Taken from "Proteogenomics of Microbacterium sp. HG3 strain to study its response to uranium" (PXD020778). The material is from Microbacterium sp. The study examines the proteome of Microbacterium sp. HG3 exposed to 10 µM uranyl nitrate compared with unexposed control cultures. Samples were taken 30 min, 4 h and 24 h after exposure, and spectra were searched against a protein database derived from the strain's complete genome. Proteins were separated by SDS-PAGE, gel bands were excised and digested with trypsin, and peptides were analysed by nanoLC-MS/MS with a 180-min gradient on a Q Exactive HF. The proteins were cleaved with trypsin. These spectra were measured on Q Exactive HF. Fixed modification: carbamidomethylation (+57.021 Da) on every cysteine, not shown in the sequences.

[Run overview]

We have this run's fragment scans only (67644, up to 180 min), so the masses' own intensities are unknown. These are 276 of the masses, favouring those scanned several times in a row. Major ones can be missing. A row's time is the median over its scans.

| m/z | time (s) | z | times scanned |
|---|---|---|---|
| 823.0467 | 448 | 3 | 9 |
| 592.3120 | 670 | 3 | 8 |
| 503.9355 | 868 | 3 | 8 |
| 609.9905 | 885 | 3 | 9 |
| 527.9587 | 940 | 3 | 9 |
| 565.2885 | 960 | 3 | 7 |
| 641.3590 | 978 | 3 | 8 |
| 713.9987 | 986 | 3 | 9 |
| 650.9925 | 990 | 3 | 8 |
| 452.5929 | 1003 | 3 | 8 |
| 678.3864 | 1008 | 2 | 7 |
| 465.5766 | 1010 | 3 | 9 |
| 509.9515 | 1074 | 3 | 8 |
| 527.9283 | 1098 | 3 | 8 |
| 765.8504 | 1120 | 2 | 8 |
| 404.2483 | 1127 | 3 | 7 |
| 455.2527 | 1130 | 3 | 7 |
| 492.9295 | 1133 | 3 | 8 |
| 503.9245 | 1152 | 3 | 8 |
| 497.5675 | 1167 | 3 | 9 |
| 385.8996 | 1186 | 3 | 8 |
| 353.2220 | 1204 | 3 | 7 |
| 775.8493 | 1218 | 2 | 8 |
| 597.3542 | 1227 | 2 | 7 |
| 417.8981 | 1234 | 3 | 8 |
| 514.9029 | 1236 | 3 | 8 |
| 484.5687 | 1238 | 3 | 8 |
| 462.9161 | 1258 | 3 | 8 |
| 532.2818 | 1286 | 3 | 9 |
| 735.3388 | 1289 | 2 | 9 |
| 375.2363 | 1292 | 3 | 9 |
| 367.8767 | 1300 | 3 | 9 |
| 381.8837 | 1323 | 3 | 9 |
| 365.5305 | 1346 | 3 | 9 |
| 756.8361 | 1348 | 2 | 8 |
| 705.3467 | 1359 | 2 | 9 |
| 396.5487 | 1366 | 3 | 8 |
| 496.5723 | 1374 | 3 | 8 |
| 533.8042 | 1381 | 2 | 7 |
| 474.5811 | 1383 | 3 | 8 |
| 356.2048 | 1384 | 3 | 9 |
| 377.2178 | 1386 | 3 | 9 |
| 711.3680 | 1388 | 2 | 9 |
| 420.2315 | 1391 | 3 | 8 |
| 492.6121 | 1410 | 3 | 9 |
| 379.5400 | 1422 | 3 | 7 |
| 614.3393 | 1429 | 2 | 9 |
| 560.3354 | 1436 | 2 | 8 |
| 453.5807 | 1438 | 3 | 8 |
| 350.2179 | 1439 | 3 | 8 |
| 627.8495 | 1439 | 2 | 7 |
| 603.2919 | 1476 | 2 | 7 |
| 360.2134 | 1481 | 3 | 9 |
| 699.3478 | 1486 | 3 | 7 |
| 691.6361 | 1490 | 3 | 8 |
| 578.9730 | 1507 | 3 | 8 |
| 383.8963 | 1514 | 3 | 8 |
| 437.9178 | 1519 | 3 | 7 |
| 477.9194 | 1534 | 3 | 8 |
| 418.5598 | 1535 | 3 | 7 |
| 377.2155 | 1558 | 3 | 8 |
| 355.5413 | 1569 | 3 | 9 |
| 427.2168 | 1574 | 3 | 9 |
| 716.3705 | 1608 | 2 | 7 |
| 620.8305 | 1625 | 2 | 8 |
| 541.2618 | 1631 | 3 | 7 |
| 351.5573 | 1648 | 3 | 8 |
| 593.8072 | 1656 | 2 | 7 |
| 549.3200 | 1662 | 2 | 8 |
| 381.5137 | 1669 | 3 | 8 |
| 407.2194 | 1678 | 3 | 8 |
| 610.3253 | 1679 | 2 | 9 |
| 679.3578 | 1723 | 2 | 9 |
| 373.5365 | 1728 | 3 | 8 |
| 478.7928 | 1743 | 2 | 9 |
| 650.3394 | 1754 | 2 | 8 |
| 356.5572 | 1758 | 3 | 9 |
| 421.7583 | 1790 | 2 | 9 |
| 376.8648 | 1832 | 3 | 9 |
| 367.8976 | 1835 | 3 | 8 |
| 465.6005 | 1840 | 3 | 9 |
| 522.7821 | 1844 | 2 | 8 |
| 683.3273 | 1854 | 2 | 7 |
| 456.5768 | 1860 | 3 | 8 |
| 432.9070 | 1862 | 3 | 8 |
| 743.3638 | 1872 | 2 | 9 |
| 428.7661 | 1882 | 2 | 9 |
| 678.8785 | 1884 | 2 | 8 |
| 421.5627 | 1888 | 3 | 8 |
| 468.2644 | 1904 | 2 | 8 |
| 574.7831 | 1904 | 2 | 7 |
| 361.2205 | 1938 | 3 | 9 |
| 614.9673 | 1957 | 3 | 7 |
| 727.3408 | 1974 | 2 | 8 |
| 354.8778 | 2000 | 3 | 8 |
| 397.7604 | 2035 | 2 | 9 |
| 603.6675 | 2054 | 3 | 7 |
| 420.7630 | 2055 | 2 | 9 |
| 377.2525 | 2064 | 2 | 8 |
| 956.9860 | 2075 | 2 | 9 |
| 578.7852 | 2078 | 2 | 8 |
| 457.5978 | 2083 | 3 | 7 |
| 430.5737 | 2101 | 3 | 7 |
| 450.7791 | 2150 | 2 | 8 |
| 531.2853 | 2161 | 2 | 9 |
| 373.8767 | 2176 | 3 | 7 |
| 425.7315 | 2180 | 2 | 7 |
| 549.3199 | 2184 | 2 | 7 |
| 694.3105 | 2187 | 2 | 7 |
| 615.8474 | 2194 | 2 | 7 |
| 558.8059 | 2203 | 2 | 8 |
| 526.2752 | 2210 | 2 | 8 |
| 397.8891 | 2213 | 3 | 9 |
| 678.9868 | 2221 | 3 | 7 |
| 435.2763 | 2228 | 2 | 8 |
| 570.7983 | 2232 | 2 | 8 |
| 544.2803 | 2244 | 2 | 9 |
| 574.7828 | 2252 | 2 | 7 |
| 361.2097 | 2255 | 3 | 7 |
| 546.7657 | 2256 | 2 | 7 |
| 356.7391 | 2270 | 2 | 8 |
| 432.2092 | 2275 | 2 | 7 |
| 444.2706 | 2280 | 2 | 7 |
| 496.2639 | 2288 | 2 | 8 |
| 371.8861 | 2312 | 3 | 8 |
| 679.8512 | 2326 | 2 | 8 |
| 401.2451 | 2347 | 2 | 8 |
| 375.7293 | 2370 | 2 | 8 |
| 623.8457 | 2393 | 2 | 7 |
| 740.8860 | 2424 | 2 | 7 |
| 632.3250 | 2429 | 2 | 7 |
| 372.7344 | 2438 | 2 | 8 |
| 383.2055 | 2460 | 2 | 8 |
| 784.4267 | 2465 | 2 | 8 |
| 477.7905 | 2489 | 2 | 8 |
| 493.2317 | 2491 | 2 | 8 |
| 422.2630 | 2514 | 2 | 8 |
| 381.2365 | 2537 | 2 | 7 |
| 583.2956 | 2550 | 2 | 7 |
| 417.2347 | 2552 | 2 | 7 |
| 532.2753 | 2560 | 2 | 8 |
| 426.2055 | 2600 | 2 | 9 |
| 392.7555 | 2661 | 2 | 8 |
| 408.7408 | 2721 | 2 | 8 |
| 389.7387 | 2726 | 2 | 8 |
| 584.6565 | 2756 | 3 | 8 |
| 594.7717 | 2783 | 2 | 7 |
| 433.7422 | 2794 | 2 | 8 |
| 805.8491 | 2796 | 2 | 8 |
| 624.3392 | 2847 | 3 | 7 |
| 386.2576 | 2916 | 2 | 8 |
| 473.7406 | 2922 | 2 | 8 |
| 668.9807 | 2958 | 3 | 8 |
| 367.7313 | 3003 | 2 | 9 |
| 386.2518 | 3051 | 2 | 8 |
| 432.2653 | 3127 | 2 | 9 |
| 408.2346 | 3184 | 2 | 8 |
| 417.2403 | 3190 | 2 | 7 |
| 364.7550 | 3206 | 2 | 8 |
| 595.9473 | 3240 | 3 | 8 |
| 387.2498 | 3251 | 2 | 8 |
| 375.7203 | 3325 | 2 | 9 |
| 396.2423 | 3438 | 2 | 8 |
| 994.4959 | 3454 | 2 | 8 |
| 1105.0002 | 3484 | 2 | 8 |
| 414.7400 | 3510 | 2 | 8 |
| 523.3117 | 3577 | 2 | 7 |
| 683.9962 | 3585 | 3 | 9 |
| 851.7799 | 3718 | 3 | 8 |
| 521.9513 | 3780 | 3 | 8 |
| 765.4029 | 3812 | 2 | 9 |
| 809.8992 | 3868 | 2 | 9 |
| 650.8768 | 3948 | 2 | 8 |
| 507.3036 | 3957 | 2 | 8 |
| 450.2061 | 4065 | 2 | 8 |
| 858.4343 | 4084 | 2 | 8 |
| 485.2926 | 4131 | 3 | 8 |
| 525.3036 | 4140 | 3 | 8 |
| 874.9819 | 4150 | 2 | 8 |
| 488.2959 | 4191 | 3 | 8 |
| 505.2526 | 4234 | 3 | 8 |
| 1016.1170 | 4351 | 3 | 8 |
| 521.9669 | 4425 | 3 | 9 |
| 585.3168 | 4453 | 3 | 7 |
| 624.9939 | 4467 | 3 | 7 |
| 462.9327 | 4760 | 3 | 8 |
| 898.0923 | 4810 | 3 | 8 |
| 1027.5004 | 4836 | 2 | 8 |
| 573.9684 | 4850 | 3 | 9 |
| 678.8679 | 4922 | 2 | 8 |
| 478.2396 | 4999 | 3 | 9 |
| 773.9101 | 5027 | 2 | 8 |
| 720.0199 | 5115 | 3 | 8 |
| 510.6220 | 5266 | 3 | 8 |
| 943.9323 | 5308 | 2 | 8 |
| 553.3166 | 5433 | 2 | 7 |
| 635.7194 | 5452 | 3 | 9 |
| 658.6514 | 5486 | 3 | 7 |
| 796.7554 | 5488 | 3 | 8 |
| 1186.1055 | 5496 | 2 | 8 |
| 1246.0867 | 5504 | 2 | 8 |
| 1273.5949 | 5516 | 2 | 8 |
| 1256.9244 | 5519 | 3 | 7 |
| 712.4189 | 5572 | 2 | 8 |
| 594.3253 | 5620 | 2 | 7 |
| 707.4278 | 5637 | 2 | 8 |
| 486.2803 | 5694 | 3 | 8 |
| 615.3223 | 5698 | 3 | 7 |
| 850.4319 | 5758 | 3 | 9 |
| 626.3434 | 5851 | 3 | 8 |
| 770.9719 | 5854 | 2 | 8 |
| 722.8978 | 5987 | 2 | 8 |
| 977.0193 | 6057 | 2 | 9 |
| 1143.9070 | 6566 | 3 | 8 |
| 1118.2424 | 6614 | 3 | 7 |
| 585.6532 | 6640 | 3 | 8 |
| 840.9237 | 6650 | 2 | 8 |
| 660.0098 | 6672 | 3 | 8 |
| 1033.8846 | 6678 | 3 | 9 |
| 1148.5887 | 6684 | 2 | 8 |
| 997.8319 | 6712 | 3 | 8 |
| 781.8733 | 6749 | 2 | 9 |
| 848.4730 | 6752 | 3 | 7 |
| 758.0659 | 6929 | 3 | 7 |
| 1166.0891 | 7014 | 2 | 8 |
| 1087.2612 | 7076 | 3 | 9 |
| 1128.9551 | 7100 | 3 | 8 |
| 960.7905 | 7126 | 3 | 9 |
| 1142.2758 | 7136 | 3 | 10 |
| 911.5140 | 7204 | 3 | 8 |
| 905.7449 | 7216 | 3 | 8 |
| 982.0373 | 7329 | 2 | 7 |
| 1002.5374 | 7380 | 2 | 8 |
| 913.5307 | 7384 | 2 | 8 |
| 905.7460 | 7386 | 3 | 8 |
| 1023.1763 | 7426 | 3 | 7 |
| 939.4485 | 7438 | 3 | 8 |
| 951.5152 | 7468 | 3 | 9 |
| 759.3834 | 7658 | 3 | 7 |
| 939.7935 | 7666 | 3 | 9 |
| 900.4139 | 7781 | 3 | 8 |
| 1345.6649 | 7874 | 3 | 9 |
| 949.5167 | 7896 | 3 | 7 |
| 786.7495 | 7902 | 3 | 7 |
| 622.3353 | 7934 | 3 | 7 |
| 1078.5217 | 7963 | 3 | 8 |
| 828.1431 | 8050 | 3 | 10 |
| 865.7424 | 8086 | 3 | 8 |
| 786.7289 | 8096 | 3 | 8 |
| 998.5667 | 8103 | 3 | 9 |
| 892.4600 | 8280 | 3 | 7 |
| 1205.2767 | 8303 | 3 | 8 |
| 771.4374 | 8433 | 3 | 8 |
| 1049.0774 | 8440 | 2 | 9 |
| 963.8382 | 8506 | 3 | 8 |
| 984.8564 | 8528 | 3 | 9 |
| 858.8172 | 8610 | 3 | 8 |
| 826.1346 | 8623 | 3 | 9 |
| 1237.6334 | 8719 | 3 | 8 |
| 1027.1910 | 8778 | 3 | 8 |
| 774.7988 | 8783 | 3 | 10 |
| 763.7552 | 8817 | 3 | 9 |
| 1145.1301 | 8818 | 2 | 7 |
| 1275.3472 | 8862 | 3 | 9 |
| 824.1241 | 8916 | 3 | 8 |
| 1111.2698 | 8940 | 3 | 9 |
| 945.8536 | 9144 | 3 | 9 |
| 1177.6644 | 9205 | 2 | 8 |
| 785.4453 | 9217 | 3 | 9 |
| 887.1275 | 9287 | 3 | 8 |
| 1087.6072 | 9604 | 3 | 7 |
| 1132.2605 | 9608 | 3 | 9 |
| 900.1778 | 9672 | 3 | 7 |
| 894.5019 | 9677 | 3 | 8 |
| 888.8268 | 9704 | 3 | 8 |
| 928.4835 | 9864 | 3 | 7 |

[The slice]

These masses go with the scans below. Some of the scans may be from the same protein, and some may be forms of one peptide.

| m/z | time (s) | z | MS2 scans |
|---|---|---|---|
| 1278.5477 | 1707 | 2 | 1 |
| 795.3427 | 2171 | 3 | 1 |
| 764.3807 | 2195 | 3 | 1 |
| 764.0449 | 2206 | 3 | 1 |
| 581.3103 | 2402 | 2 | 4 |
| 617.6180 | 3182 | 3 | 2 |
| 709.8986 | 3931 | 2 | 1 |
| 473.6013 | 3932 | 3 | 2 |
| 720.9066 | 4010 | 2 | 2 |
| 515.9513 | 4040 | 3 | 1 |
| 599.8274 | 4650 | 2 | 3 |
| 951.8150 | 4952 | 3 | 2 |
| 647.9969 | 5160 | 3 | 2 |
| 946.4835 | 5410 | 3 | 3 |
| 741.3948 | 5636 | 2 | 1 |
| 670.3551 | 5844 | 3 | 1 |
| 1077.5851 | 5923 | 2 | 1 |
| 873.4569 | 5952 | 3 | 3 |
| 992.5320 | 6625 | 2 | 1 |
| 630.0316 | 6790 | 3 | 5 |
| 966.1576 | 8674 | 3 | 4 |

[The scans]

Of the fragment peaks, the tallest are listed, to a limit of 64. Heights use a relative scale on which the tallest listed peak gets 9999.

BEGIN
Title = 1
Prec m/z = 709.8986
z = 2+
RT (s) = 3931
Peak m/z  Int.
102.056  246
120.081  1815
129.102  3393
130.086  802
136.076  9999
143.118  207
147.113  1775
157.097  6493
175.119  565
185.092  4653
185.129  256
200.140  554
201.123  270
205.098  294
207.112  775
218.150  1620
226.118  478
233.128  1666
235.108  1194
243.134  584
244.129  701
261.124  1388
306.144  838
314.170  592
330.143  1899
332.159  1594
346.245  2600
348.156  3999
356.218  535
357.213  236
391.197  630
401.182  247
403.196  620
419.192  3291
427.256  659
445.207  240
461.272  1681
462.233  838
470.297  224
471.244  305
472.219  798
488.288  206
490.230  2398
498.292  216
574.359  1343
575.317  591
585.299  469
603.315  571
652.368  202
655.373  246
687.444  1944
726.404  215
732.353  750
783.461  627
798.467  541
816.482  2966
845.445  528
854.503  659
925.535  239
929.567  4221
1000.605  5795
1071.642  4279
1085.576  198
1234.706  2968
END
Explained peaks: y1 +K 147.113; y2 +A 218.150; y3 +K 346.245; y4 +D 461.272; y5 +L 574.359; y6 +L 687.444; y7 +E 816.482; y8 +L 929.567; y9 +A 1000.605; y10 +A 1071.642; y11 +Y 1234.706; b2 +SP 185.092; b3 +Y 348.156; b4 +A 419.192; b5 +A 490.230; b6 +L 603.315; b7 +E 732.353; b8 +L 845.445; y1-18 129.102; y1-17 130.086; y2-18 200.140; y2-17 201.123; y7-18 798.467; b3-18 330.143; b4-18 401.182; b5-18 472.219; b6-18 585.299; a2 157.097; a4 391.197; a5 462.233; a6 575.317; AL internal 185.129; YA-28 internal 207.112; PY-28 internal 233.128; YA internal 235.108; LE internal 243.134; DK internal 244.129; PY internal 261.124; YAA internal 306.144; ALE internal 314.170; PYA internal 332.159; LEL internal 356.218; LDK internal 357.213; PYAA internal 403.196; ALEL internal 427.256; LLDK internal 470.297; ELLD internal 471.244; imm(E) 102.056; imm(Y) 136.076
Assignment: SPYAALELLDKAK
How sure: 99%

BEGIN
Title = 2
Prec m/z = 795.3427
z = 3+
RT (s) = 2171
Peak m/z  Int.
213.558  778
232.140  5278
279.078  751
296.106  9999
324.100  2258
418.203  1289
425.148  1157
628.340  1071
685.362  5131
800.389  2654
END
Explained peaks: y2 +GR 232.140; y4 +AD 418.203; y6 +PI 628.340; y7 +G 685.362; y8 +D 800.389; b2 +CY 324.100; b3 +T 425.148; a2 296.106
Assignment: CYTGPSGSKDECELDGPIADGR
How sure: 90%

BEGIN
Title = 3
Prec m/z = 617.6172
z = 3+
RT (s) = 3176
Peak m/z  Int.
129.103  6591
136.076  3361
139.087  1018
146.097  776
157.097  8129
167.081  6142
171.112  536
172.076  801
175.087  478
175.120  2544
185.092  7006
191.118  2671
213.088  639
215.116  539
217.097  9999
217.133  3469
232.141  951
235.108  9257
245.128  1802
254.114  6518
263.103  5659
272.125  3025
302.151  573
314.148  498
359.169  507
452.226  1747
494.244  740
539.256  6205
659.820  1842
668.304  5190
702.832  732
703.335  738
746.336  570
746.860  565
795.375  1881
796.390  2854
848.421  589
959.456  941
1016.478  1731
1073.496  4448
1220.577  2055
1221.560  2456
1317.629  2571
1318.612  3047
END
Explained peaks: y1 +R 175.120; y2 +G 232.141; y4 +GY 452.226; y5 +S 539.256; y6 +E 668.304; y7 +K 796.390; y8 +Y 959.456; y9 +G 1016.478; y10 +G 1073.496; y11 +F 1220.577; y12 +P 1317.629; y13^2+ +S 702.832; y14^2+ +S 746.336; b2 +FD 263.103; y2-17 215.116; a2 235.108; PS-28 internal 157.097; PS-18 internal 167.081; PS internal 185.092; DP internal 213.088; PF-28 internal 217.133; PF internal 245.128; PSS-18 internal 254.114; PSS internal 272.125; PFG internal 302.151; PFGG internal 359.169; imm(Y) 136.076; y13^2+ isotope 703.335
Assignment: FDPSSPFGGYKESGYGR
How sure: 99%

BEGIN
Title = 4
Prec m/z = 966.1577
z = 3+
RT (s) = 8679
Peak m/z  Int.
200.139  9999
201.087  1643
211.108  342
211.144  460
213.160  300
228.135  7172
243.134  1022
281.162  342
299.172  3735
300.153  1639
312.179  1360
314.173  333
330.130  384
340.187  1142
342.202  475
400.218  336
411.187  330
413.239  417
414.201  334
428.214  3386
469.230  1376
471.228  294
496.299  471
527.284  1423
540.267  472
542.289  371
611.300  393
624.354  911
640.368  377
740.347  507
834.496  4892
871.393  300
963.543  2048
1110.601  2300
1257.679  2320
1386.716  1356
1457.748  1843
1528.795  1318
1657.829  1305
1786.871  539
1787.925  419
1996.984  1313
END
Explained peaks: y2 +HR 312.179; y4 +AI 496.299; y5 +Q 624.354; y7 +PI 834.496; y8 +E 963.543; y10 +FF 1257.679; y11 +E 1386.716; y12 +A 1457.748; y13 +A 1528.795; y14 +E 1657.829; b2 +NI 228.135; b3 +A 299.172; b4 +E 428.214; b5 +V 527.284; b6 +L 640.368; b10 1110.601; b16 1786.871; b2-17 211.108; b3-18 281.162; b4-17 411.187; a2 200.139; a4 400.218; AE internal 201.087; PI internal 211.144; VL internal 213.160; LE internal 243.134; AEV internal 300.153; IAE internal 314.173; EEA internal 330.130; PIE internal 340.187; EVL internal 342.202; IAEV internal 413.239; PIEE internal 469.230; LEMP internal 471.228; PIEEA internal 540.267
Assignment: NIAEVLEMPIEEAAEFFEPIQAIHR
How sure: 99%

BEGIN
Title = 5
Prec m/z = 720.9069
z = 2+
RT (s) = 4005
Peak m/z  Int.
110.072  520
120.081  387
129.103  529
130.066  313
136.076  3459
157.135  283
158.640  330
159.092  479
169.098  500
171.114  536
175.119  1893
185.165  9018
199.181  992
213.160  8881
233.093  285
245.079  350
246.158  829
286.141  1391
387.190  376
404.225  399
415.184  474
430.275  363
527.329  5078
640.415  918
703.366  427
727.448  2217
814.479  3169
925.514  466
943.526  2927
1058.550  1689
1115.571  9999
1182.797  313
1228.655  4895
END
Explained peaks: y1 +R 175.119; y2 +A 246.158; y4 +AI 430.275; y5 +P 527.329; y6 +L 640.415; y7 +S 727.448; y8 +S 814.479; y9 +E 943.526; y10 +D 1058.550; y11 +G 1115.571; y12 +I 1228.655; b2 +VI 213.160; y9-18 925.514; a2 185.165; PA internal 169.098; IG internal 171.114; DE internal 245.079; IGD internal 286.141; IGDE internal 415.184
Assignment: VIIGDESSLPAIAR
How sure: 99%
From: a variant or close relative of Siderophore-interacting protein (PWF71_01620, A0AAJ5VBW0, Microbacterium maritypicum)

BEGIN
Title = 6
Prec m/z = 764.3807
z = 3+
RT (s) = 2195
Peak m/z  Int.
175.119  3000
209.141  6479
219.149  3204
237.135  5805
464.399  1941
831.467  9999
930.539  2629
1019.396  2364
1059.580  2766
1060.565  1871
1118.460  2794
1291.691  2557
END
Explained peaks: y1 +R 175.119; y8 831.467; y9 +V 930.539; y10 +E 1059.580; b9 1019.396; b10 +V 1118.460
Assignment: TFGHENM[+15.9949]GEVIEVGSGVEKVR isolated at M+1
How sure: 90%

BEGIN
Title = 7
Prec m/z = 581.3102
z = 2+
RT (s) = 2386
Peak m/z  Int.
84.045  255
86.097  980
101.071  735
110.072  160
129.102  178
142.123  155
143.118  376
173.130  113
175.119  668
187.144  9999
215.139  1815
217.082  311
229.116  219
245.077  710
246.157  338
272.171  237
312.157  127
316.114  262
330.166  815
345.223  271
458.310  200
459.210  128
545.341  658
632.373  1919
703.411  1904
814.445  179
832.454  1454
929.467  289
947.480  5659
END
Explained peaks: y1 +R 175.119; y2 +A 246.157; y3 +V 345.223; y4 +L 458.310; y5 +S 545.341; y6 +S 632.373; y7 +A 703.411; y8 +E 832.454; y9 +D 947.480; b2 +TL 215.139; b3 +D 330.166; b4 +E 459.210; y8-18 814.445; y9-18 929.467; b3-18 312.157; a2 187.144; DE-28 internal 217.082; DE internal 245.077; DEA internal 316.114; imm(E-18) 84.045; imm(L/I) 86.097
Assignment: TLDEASSLVAR
How sure: 99%

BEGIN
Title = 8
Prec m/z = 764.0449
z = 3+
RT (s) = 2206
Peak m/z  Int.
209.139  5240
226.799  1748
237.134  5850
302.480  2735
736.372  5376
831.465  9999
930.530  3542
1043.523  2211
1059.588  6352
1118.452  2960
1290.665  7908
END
Explained peaks: y8 831.465; y9 +V 930.530; y10 +E 1059.588; b10 1118.452
Assignment: TFGHENM[+15.9949]GEVIEVGSGVEKVR
How sure: 60%

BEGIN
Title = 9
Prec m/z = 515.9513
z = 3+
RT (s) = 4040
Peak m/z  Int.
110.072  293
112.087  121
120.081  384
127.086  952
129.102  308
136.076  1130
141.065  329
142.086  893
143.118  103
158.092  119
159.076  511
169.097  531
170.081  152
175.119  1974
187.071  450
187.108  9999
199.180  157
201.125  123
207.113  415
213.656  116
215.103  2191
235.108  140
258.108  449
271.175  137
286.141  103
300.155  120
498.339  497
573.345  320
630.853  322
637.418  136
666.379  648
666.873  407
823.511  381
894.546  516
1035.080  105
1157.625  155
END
Explained peaks: y1 +R 175.119; y4 +PLL 498.339; y10^2+ 573.345; y11^2+ +D 630.853; y12^2+ +A 666.379; b2 +DV 215.103; b3 +A 286.141; y1-17 158.092; y2-17 271.175; y5-17 637.418; y7-17 823.511; y8-17 894.546; a2 187.108; AS-18 internal 141.065; AS internal 159.076; AD internal 187.071; AY-28 internal 207.113; AY internal 235.108; ADA internal 258.108; imm(R-17) 112.087; imm(Y) 136.076
Assignment: DVADAYASVRPLLR
How sure: 90%
From: Carboxylic ester hydrolase (F6W70_01800, A0AAD3ZYP7, Microbacterium maritypicum)

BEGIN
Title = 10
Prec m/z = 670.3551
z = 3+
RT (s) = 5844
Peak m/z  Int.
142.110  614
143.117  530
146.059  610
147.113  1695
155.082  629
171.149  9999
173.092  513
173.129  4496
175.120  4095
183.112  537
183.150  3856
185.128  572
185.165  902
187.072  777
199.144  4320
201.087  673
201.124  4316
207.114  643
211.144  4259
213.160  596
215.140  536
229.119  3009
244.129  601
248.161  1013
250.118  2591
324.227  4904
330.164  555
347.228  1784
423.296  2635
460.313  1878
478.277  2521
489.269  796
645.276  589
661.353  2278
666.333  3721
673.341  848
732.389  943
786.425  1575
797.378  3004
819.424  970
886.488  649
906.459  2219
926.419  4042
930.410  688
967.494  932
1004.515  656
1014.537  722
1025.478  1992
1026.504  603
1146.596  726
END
Explained peaks: y1 +R 175.120; y4 +GFV 478.277; y6 +GM 666.333; y7 +M 797.378; y8 +E 926.419; y9 +V 1025.478; b2 +VV 199.144; a2 171.149; PGRFQS internal 673.341
Assignment: VVPGRFQSLVEMGMGFVR
How sure: 90%
Looks chimeric with: VETDAELDGIFSAATAAAEK/3 at m/z 670.32, with y1 147.113; b2 229.119; b3 330.164; y5 489.269; y7 661.353; y8 732.389; y9 819.424

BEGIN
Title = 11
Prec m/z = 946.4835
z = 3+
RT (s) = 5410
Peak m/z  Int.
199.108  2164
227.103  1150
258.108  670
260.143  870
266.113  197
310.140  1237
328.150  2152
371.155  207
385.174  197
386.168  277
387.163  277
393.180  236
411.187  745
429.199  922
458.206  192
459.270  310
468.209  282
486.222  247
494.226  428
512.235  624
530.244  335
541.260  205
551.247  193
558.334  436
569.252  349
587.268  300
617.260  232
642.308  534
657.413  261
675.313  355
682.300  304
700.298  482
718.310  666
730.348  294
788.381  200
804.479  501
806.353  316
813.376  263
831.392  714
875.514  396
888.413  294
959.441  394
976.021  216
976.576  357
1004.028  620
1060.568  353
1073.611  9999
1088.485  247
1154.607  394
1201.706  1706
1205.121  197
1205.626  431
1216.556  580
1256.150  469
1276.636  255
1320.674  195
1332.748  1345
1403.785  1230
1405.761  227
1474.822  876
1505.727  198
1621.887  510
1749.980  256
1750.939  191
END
Explained peaks: y4 459.270; y5 +V 558.334; y6 +V 657.413; y7 +F 804.479; y8 +A 875.514; y10 +PT 1073.611; y11 +K 1201.706; y12 +M 1332.748; y13 +A 1403.785; y14 +A 1474.822; y15 +F 1621.887; y19^2+ 1004.028; y20^2+ +I 1060.568; y22^2+ +GM 1154.607; y23^2+ +T 1205.121; b2 +TP 199.108; b3 +E 328.150; b4 +T 429.199; b5 +T 530.244; b6 +G 587.268; b7 +M 718.310; b8 +I 831.392; b9 +G 888.413; b10 +A 959.441; b11 +E 1088.485; b12 +Q 1216.556; b3-18 310.140; b4-18 411.187; b5-18 512.235; b6-18 569.252; b7-18 700.298; b8-18 813.376; PE internal 227.103; EQ internal 258.108; MK internal 260.143; GAEQ internal 386.168; PETTG internal 486.222; PETTGM internal 617.260; y23^2+ isotope 1205.626
Assignment: TPETTGMIGAEQFAAMKPTAFVVNVAR
How sure: 99%

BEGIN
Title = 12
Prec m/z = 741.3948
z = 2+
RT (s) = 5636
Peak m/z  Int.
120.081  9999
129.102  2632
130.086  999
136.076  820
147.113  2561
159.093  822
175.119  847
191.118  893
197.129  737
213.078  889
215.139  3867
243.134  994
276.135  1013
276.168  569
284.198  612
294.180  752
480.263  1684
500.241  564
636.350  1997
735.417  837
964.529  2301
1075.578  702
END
Explained peaks: y1 +K 147.113; y2 +F 294.180; y3 +W 480.263; y5 +GV 636.350; y6 +V 735.417; y8 +TQ 964.529; b2 +EL 243.134; y1-18 129.102; y1-17 130.086; y2-18 276.168; a2 215.139; FQ internal 276.135; imm(F) 120.081; imm(W) 159.093
Assignment: ELFQTQVGVWFK
How sure: 99%

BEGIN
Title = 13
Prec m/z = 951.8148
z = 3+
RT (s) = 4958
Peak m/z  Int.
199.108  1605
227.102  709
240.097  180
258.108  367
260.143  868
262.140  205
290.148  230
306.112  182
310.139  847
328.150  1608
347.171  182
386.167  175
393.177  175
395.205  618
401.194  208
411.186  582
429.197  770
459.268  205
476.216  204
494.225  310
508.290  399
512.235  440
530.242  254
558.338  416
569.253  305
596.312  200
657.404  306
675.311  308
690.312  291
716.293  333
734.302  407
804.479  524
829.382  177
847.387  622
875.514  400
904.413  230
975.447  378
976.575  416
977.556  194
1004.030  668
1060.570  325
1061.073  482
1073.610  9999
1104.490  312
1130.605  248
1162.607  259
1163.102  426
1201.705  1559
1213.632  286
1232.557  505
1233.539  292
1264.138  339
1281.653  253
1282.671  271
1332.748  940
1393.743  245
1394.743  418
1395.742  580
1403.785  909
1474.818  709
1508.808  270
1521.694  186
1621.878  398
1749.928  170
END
Against scan 11, this peptide measures about 15.99 Da heavier. Shared peaks include scan 11's y10, y11, y12, y13, y14, y15, y19^2+ and y20^2+. Moved by the same mass: that scan's b7 to 734.302, b8 to 847.387, b9 to 904.413, b10 to 975.447, b11 to 1104.490.
Explained peaks: y4 459.268; y5 +V 558.338; y6 +V 657.404; y7 +F 804.479; y8 +A 875.514; y10 +PT 1073.610; y11 +K 1201.705; y12 +M 1332.748; y13 +A 1403.785; y14 +A 1474.818; y15 +F 1621.878; y16 +Q 1749.928; y19^2+ +GAE 1004.030; y20^2+ +I 1060.570; y22^2+ +GM[+15.9949] 1162.607; b2 +TP 199.108; b3 +E 328.150; b4 +T 429.197; b5 +T 530.242; b7 +GM[+15.9949] 734.302; b8 +I 847.387; b9 +G 904.413; b10 +A 975.447; b11 +E 1104.490; b12 +Q 1232.557; b15 +FAA 1521.694; y22-64^2+ 1130.605; b3-18 310.139; b4-18 411.186; b5-18 512.235; b6-18 569.253; b7-18 716.293; b8-18 829.382; PE internal 227.102; EQ-18 internal 240.097; EQ internal 258.108; MK internal 260.143; FAA internal 290.148; TGM[+15.9949] internal 306.112; QFA internal 347.171; GAEQ internal 386.167; AEQF internal 476.216; y20^2+ isotope 1061.073; y22^2+ isotope 1163.102
Assignment: TPETTGM[+15.9949]IGAEQFAAMKPTAFVVNVAR
How sure: 98%

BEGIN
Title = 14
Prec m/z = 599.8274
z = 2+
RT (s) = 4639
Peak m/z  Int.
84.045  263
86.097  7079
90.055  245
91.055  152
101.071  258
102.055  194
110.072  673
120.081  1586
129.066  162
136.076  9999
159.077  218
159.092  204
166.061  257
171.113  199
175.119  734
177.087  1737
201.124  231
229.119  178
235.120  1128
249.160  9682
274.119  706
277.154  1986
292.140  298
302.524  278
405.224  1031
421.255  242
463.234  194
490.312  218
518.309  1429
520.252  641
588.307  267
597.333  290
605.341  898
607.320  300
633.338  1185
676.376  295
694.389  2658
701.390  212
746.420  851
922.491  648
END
Explained peaks: y1 +A 90.055; y2 +S 177.087; y6 597.333; y7 +P 694.389; y9 +ID 922.491; b2 +YI 277.154; y2-18 159.077; y7-18 676.376; a2 249.160; GL internal 171.113; IS internal 201.124; ID internal 229.119; PH internal 235.120; PHG internal 292.140; PHGL internal 405.224; HGLI internal 421.255; PHGLI internal 518.309; PHGLIS internal 605.341; imm(L/I) 86.097; imm(H) 110.072; imm(Y) 136.076
Assignment: YIIDPHGLISA
How sure: 99%

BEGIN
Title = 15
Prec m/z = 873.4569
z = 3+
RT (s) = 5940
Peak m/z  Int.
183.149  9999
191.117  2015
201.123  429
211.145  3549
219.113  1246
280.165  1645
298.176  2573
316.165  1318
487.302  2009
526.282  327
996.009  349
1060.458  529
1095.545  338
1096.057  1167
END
Explained peaks: y4 487.302; y19^2+ 1095.545; b2 +AF 219.113; b3 +P 316.165; a2 191.117; PIS-18 internal 280.165; PIS internal 298.176
Assignment: AFPISIDTEPYLELAAREDIQAR
How sure: 60%

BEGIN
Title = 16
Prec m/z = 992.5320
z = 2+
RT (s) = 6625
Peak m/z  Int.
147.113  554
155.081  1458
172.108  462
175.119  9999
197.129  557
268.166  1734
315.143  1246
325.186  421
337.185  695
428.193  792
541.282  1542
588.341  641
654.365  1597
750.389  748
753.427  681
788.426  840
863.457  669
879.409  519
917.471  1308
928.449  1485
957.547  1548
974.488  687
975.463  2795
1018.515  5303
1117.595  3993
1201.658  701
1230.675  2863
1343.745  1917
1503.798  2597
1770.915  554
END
Explained peaks: y1 +R 175.119; y6 588.341; y8 +AE 788.426; y9 +E 917.471; y10 +T 1018.515; y11 +V 1117.595; y12 +L 1230.675; y13 +L 1343.745; y14 +C 1503.798; y17 +PGL 1770.915; PG internal 155.081; VP internal 197.129; PGL internal 268.166; PGLC internal 428.193; PGLCL internal 541.282; PGLCLL internal 654.365
Assignment: GGVPGLCLLVTEAEAGTLAR
How sure: 99%

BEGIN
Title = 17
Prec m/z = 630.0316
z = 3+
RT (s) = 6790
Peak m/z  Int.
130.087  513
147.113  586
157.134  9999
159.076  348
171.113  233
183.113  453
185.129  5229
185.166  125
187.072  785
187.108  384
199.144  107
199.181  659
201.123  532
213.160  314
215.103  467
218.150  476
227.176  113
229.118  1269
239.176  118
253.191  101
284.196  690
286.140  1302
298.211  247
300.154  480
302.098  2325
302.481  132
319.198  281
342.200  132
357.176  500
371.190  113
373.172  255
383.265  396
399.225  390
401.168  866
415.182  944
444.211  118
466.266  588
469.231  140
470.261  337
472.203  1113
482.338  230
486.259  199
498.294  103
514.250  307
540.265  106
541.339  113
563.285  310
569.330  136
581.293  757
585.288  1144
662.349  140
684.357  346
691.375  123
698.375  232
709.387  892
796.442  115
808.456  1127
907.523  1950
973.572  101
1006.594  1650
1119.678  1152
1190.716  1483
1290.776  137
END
Explained peaks: y1 +K 147.113; y2 +A 218.150; y3 +T 319.198; y4 +F 466.266; y5 +D 581.293; y6 +K 709.387; y7 +V 808.456; y8 +V 907.523; y9 +V 1006.594; y10 +L 1119.678; y11 +A 1190.716; b2 +AL 185.129; b3 +L 298.211; b7 698.375; y1-17 130.087; y2-17 201.123; y5-18 563.285; y6-18 691.375; b13-17 1290.776; a2 157.134; DA-28 internal 159.076; VA internal 171.113; LV-28 internal 185.166; DA internal 187.072; DV-28 internal 187.108; VV internal 199.144; LL-28 internal 199.181; LV internal 213.160; DV internal 215.103; LL internal 227.176; LD internal 229.118; VAL internal 284.196; ADV internal 286.140; LDA internal 300.154; DAD internal 302.098; LLD internal 342.200; ADVA internal 357.176; VALV internal 383.265; DVAL internal 399.225; DADV internal 401.168; LDAD internal 415.182
Assignment: ALLDADVALVVVKDFTAK
How sure: 99%

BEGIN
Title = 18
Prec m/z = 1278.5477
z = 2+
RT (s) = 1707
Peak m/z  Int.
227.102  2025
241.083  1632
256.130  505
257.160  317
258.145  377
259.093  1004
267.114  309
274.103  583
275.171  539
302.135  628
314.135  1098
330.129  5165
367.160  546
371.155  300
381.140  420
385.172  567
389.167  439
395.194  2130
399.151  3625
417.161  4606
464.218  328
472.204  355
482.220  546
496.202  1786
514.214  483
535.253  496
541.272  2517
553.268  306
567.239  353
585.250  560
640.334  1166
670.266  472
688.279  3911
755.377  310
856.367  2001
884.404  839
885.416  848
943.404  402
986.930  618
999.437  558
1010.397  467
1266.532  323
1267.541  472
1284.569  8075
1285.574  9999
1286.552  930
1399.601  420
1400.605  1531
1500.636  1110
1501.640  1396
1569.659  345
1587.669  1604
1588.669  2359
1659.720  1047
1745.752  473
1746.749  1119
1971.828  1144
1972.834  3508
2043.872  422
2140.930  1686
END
Explained peaks: y2 +QK 275.171; y4 +HE 541.272; y5 +V 640.334; y6 +D 755.377; y7 +E 884.404; y8 +D 999.437; y11 +PST 1284.569; y12 +D 1399.601; y13 +T 1500.636; y14 +S 1587.669; y16 +SA 1745.752; y18 +PE 1971.828; b2 +[+42.0106]-TD 259.093; b3 +A 330.129; b4 +S 417.161; b5 +P 514.214; b6 +A 585.250; y2-18 257.160; y2-17 258.145; y11-17 1267.541; y14-18 1569.659; b2-18 241.083; b4-18 399.151; b5-18 496.202; b6-18 567.239; a3 302.135; a4 389.167; PE internal 227.102; ASP internal 256.130; DAS internal 274.103; PES internal 314.135; DASP internal 371.155; APES internal 385.172; PAPE internal 395.194; PESAS internal 472.204; PAPES internal 482.220; y11 isotope 1285.574; y13 isotope 1501.640; y14 isotope 1588.669
Assignment: [+42.0106]-TDASPAPESASTDPSTDEDVHEQK
How sure: 99%

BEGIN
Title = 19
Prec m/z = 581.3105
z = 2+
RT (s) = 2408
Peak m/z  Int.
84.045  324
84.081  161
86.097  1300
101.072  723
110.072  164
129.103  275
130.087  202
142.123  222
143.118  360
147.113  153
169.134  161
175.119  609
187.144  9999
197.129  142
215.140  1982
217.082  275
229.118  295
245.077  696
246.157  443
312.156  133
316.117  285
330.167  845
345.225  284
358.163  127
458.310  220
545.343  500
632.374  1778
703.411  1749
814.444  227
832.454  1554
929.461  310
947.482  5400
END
The same precursor as scan 7 and at about the same time. Recurring here: scan 7's y2, y3, y4, y5, y6, y7, y8 and y9.
Explained peaks: y1 +R 175.119; y2 +A 246.157; y3 +V 345.225; y4 +L 458.310; y5 +S 545.343; y6 +S 632.374; y7 +A 703.411; y8 +E 832.454; y9 +D 947.482; b2 +TL 215.140; b3 +D 330.167; y8-18 814.444; b2-18 197.129; b3-18 312.156; a2 187.144; DE-28 internal 217.082; LD internal 229.118; DE internal 245.077; DEA internal 316.117; LDE internal 358.163; imm(E-18) 84.045; imm(L/I) 86.097
Assignment: TLDEASSLVAR
How sure: 99%

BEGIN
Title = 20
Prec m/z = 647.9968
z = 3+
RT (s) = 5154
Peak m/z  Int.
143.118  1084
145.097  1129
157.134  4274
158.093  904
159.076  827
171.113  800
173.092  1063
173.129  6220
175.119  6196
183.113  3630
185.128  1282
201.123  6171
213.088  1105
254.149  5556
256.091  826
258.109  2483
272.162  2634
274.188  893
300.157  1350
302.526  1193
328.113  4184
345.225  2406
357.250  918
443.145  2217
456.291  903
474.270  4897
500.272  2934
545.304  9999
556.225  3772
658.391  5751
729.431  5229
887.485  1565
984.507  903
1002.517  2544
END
Explained peaks: y1 +R 175.119; y2 +V 274.188; y3 +A 345.225; y4 +E 474.270; y5 +A 545.304; y6 +I 658.391; y7 +A 729.431; y9 +GT 887.485; y10 +D 1002.517; b2 +VT 201.123; b3 +A 272.162; b5 +ID 500.272; y1-17 158.093; y10-18 984.507; b2-18 183.113; b3-18 254.149; a2 173.129; AV-28 internal 143.118; TA-28 internal 145.097; AI-28 internal 157.134; GT internal 159.076; AV internal 171.113; TA internal 173.092; AI internal 185.128; DP internal 213.088; AID internal 300.157; DPD internal 328.113; PDDLD internal 556.225
Assignment: VTAIDPDDLDGTAIAEAVR
How sure: 99%

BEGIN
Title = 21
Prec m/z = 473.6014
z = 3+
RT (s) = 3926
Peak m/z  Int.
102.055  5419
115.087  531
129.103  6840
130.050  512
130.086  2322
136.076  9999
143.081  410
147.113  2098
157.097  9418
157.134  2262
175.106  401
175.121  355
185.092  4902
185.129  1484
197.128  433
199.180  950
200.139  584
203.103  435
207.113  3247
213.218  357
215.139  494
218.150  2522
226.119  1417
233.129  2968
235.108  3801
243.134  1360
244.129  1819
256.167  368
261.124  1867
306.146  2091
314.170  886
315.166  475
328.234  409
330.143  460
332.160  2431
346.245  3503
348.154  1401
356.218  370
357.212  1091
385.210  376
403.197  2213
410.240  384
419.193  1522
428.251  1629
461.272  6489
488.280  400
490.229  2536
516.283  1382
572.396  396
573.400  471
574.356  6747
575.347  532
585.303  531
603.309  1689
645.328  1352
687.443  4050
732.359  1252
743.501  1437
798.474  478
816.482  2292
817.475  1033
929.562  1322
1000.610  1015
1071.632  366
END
The same neutral mass as scan 1, in a different charge state and at about the same time. The peaks in common include that scan's y3, y4, y5, y6, y7, y8, y9 and y10.
Explained peaks: y1 +K 147.113; y2 +A 218.150; y3 +K 346.245; y4 +D 461.272; y5 +L 574.356; y6 +L 687.443; y7 +E 816.482; y8 +L 929.562; y9 +A 1000.610; y10 +A 1071.632; b2 +SP 185.092; b3 +Y 348.154; b4 +A 419.193; b5 +A 490.229; b6 +L 603.309; b7 +E 732.359; y1-18 129.103; y1-17 130.086; y2-18 200.139; y3-18 328.234; y7-18 798.474; b3-18 330.143; b6-18 585.303; a2 157.097; AA-28 internal 115.087; AA internal 143.081; AL-28 internal 157.134; AL internal 185.129; YA-28 internal 207.113; LE-28 internal 215.139; PY-28 internal 233.129; YA internal 235.108; LE internal 243.134; DK internal 244.129; AAL internal 256.167; PY internal 261.124; YAA internal 306.146; ALE internal 314.170; DKA internal 315.166; PYA internal 332.160; LEL internal 356.218; LDK internal 357.212; AALE internal 385.210; PYAA internal 403.197; LDKA internal 428.251; PYAAL internal 516.283; PYAALE internal 645.328; imm(E) 102.055; imm(Y) 136.076
Assignment: SPYAALELLDKAK
How sure: 98%

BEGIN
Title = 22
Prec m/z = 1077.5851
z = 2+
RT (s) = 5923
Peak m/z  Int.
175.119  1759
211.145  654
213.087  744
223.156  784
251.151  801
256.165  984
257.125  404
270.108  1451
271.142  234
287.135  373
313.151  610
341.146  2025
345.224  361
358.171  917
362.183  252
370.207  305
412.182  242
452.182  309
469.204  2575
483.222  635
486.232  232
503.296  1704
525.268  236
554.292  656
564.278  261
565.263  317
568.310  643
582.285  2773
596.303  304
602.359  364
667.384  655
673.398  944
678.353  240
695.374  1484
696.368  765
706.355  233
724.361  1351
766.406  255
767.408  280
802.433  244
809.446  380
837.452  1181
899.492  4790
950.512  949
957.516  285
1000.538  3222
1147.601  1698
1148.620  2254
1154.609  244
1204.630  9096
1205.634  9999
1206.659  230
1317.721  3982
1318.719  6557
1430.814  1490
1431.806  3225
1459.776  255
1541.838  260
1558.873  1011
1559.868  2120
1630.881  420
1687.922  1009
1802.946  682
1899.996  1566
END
Explained peaks: y1 +R 175.119; y3 +AV 345.224; y5 +GT 503.296; y6 +V 602.359; y7 +A 673.398; y8 +E 802.433; y9 +P 899.492; y10 +T 1000.538; y11 +F 1147.601; y12 +G 1204.630; y13 +L 1317.721; y14 +L 1430.814; y15 +Q 1558.873; b3 +AAL 256.165; b6 +PDG 525.268; b7 +A 596.303; b8 +Q 724.361; b9 +L 837.452; b10 +L 950.512; b12 +GF 1154.609; y15-17 1541.838; b8-18 706.355; a7 568.310; a8 696.368; a9 809.446; LP internal 211.145; PD internal 213.087; GAQ internal 257.125; PDG internal 270.108; PDGA internal 341.146; GAQL internal 370.207; PDGAQ internal 469.204; PDGAQL internal 582.285; y12 isotope 1205.634
Assignment: AALPDGAQLLGFTPEAVGTAVR
How sure: 99%

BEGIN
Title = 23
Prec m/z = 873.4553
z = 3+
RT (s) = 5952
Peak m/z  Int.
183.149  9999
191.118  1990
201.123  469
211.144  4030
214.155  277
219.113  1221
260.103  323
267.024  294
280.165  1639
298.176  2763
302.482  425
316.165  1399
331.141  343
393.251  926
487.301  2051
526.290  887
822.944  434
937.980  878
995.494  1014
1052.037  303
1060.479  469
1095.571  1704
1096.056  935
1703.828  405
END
Explained peaks: y4 487.301; y14^2+ 822.944; y16^2+ +TE 937.980; y17^2+ +D 995.494; y18^2+ +I 1052.037; y19^2+ +S 1095.571; b2 +AF 219.113; b3 +P 316.165; a2 191.118; PIS-18 internal 280.165; PIS internal 298.176; PISID internal 526.290
Assignment: AFPISIDTEPYLELAAREDIQAR
How sure: 90%

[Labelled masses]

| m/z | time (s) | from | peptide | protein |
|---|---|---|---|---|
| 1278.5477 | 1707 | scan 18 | [+42.0106]-TDASPAPESASTDPSTDEDVHEQK | - |
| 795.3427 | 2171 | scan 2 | CYTGPSGSKDECELDGPIADGR | - |
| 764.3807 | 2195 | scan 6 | TFGHENM[+15.9949]GEVIEVGSGVEKVR isolated at M+1 | - |
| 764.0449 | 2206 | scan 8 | TFGHENM[+15.9949]GEVIEVGSGVEKVR (uncertain) | - |
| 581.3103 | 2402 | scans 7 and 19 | TLDEASSLVAR | - |
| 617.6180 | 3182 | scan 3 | FDPSSPFGGYKESGYGR | - |
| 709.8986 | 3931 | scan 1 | SPYAALELLDKAK | - |
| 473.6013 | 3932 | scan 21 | SPYAALELLDKAK | - |
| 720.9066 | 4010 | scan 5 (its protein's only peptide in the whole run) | VIIGDESSLPAIAR | a variant or close relative of Siderophore-interacting protein (A0AAJ5VBW0) (rests on one peptide) |
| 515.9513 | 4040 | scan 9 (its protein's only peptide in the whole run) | DVADAYASVRPLLR | Carboxylic ester hydrolase (A0AAD3ZYP7) (rests on one peptide) |
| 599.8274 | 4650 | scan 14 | YIIDPHGLISA | - |
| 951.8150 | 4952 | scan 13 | TPETTGM[+15.9949]IGAEQFAAMKPTAFVVNVAR | - |
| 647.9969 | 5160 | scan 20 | VTAIDPDDLDGTAIAEAVR | - |
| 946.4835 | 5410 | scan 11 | TPETTGMIGAEQFAAMKPTAFVVNVAR | - |
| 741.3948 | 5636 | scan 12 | ELFQTQVGVWFK | - |
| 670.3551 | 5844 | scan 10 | VVPGRFQSLVEMGMGFVR | - |
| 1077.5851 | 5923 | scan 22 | AALPDGAQLLGFTPEAVGTAVR | - |
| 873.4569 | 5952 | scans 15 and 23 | AFPISIDTEPYLELAAREDIQAR | - |
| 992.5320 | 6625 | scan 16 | GGVPGLCLLVTEAEAGTLAR | - |
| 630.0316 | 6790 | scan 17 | ALLDADVALVVVKDFTAK | - |
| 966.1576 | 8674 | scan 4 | NIAEVLEMPIEEAAEFFEPIQAIHR | - |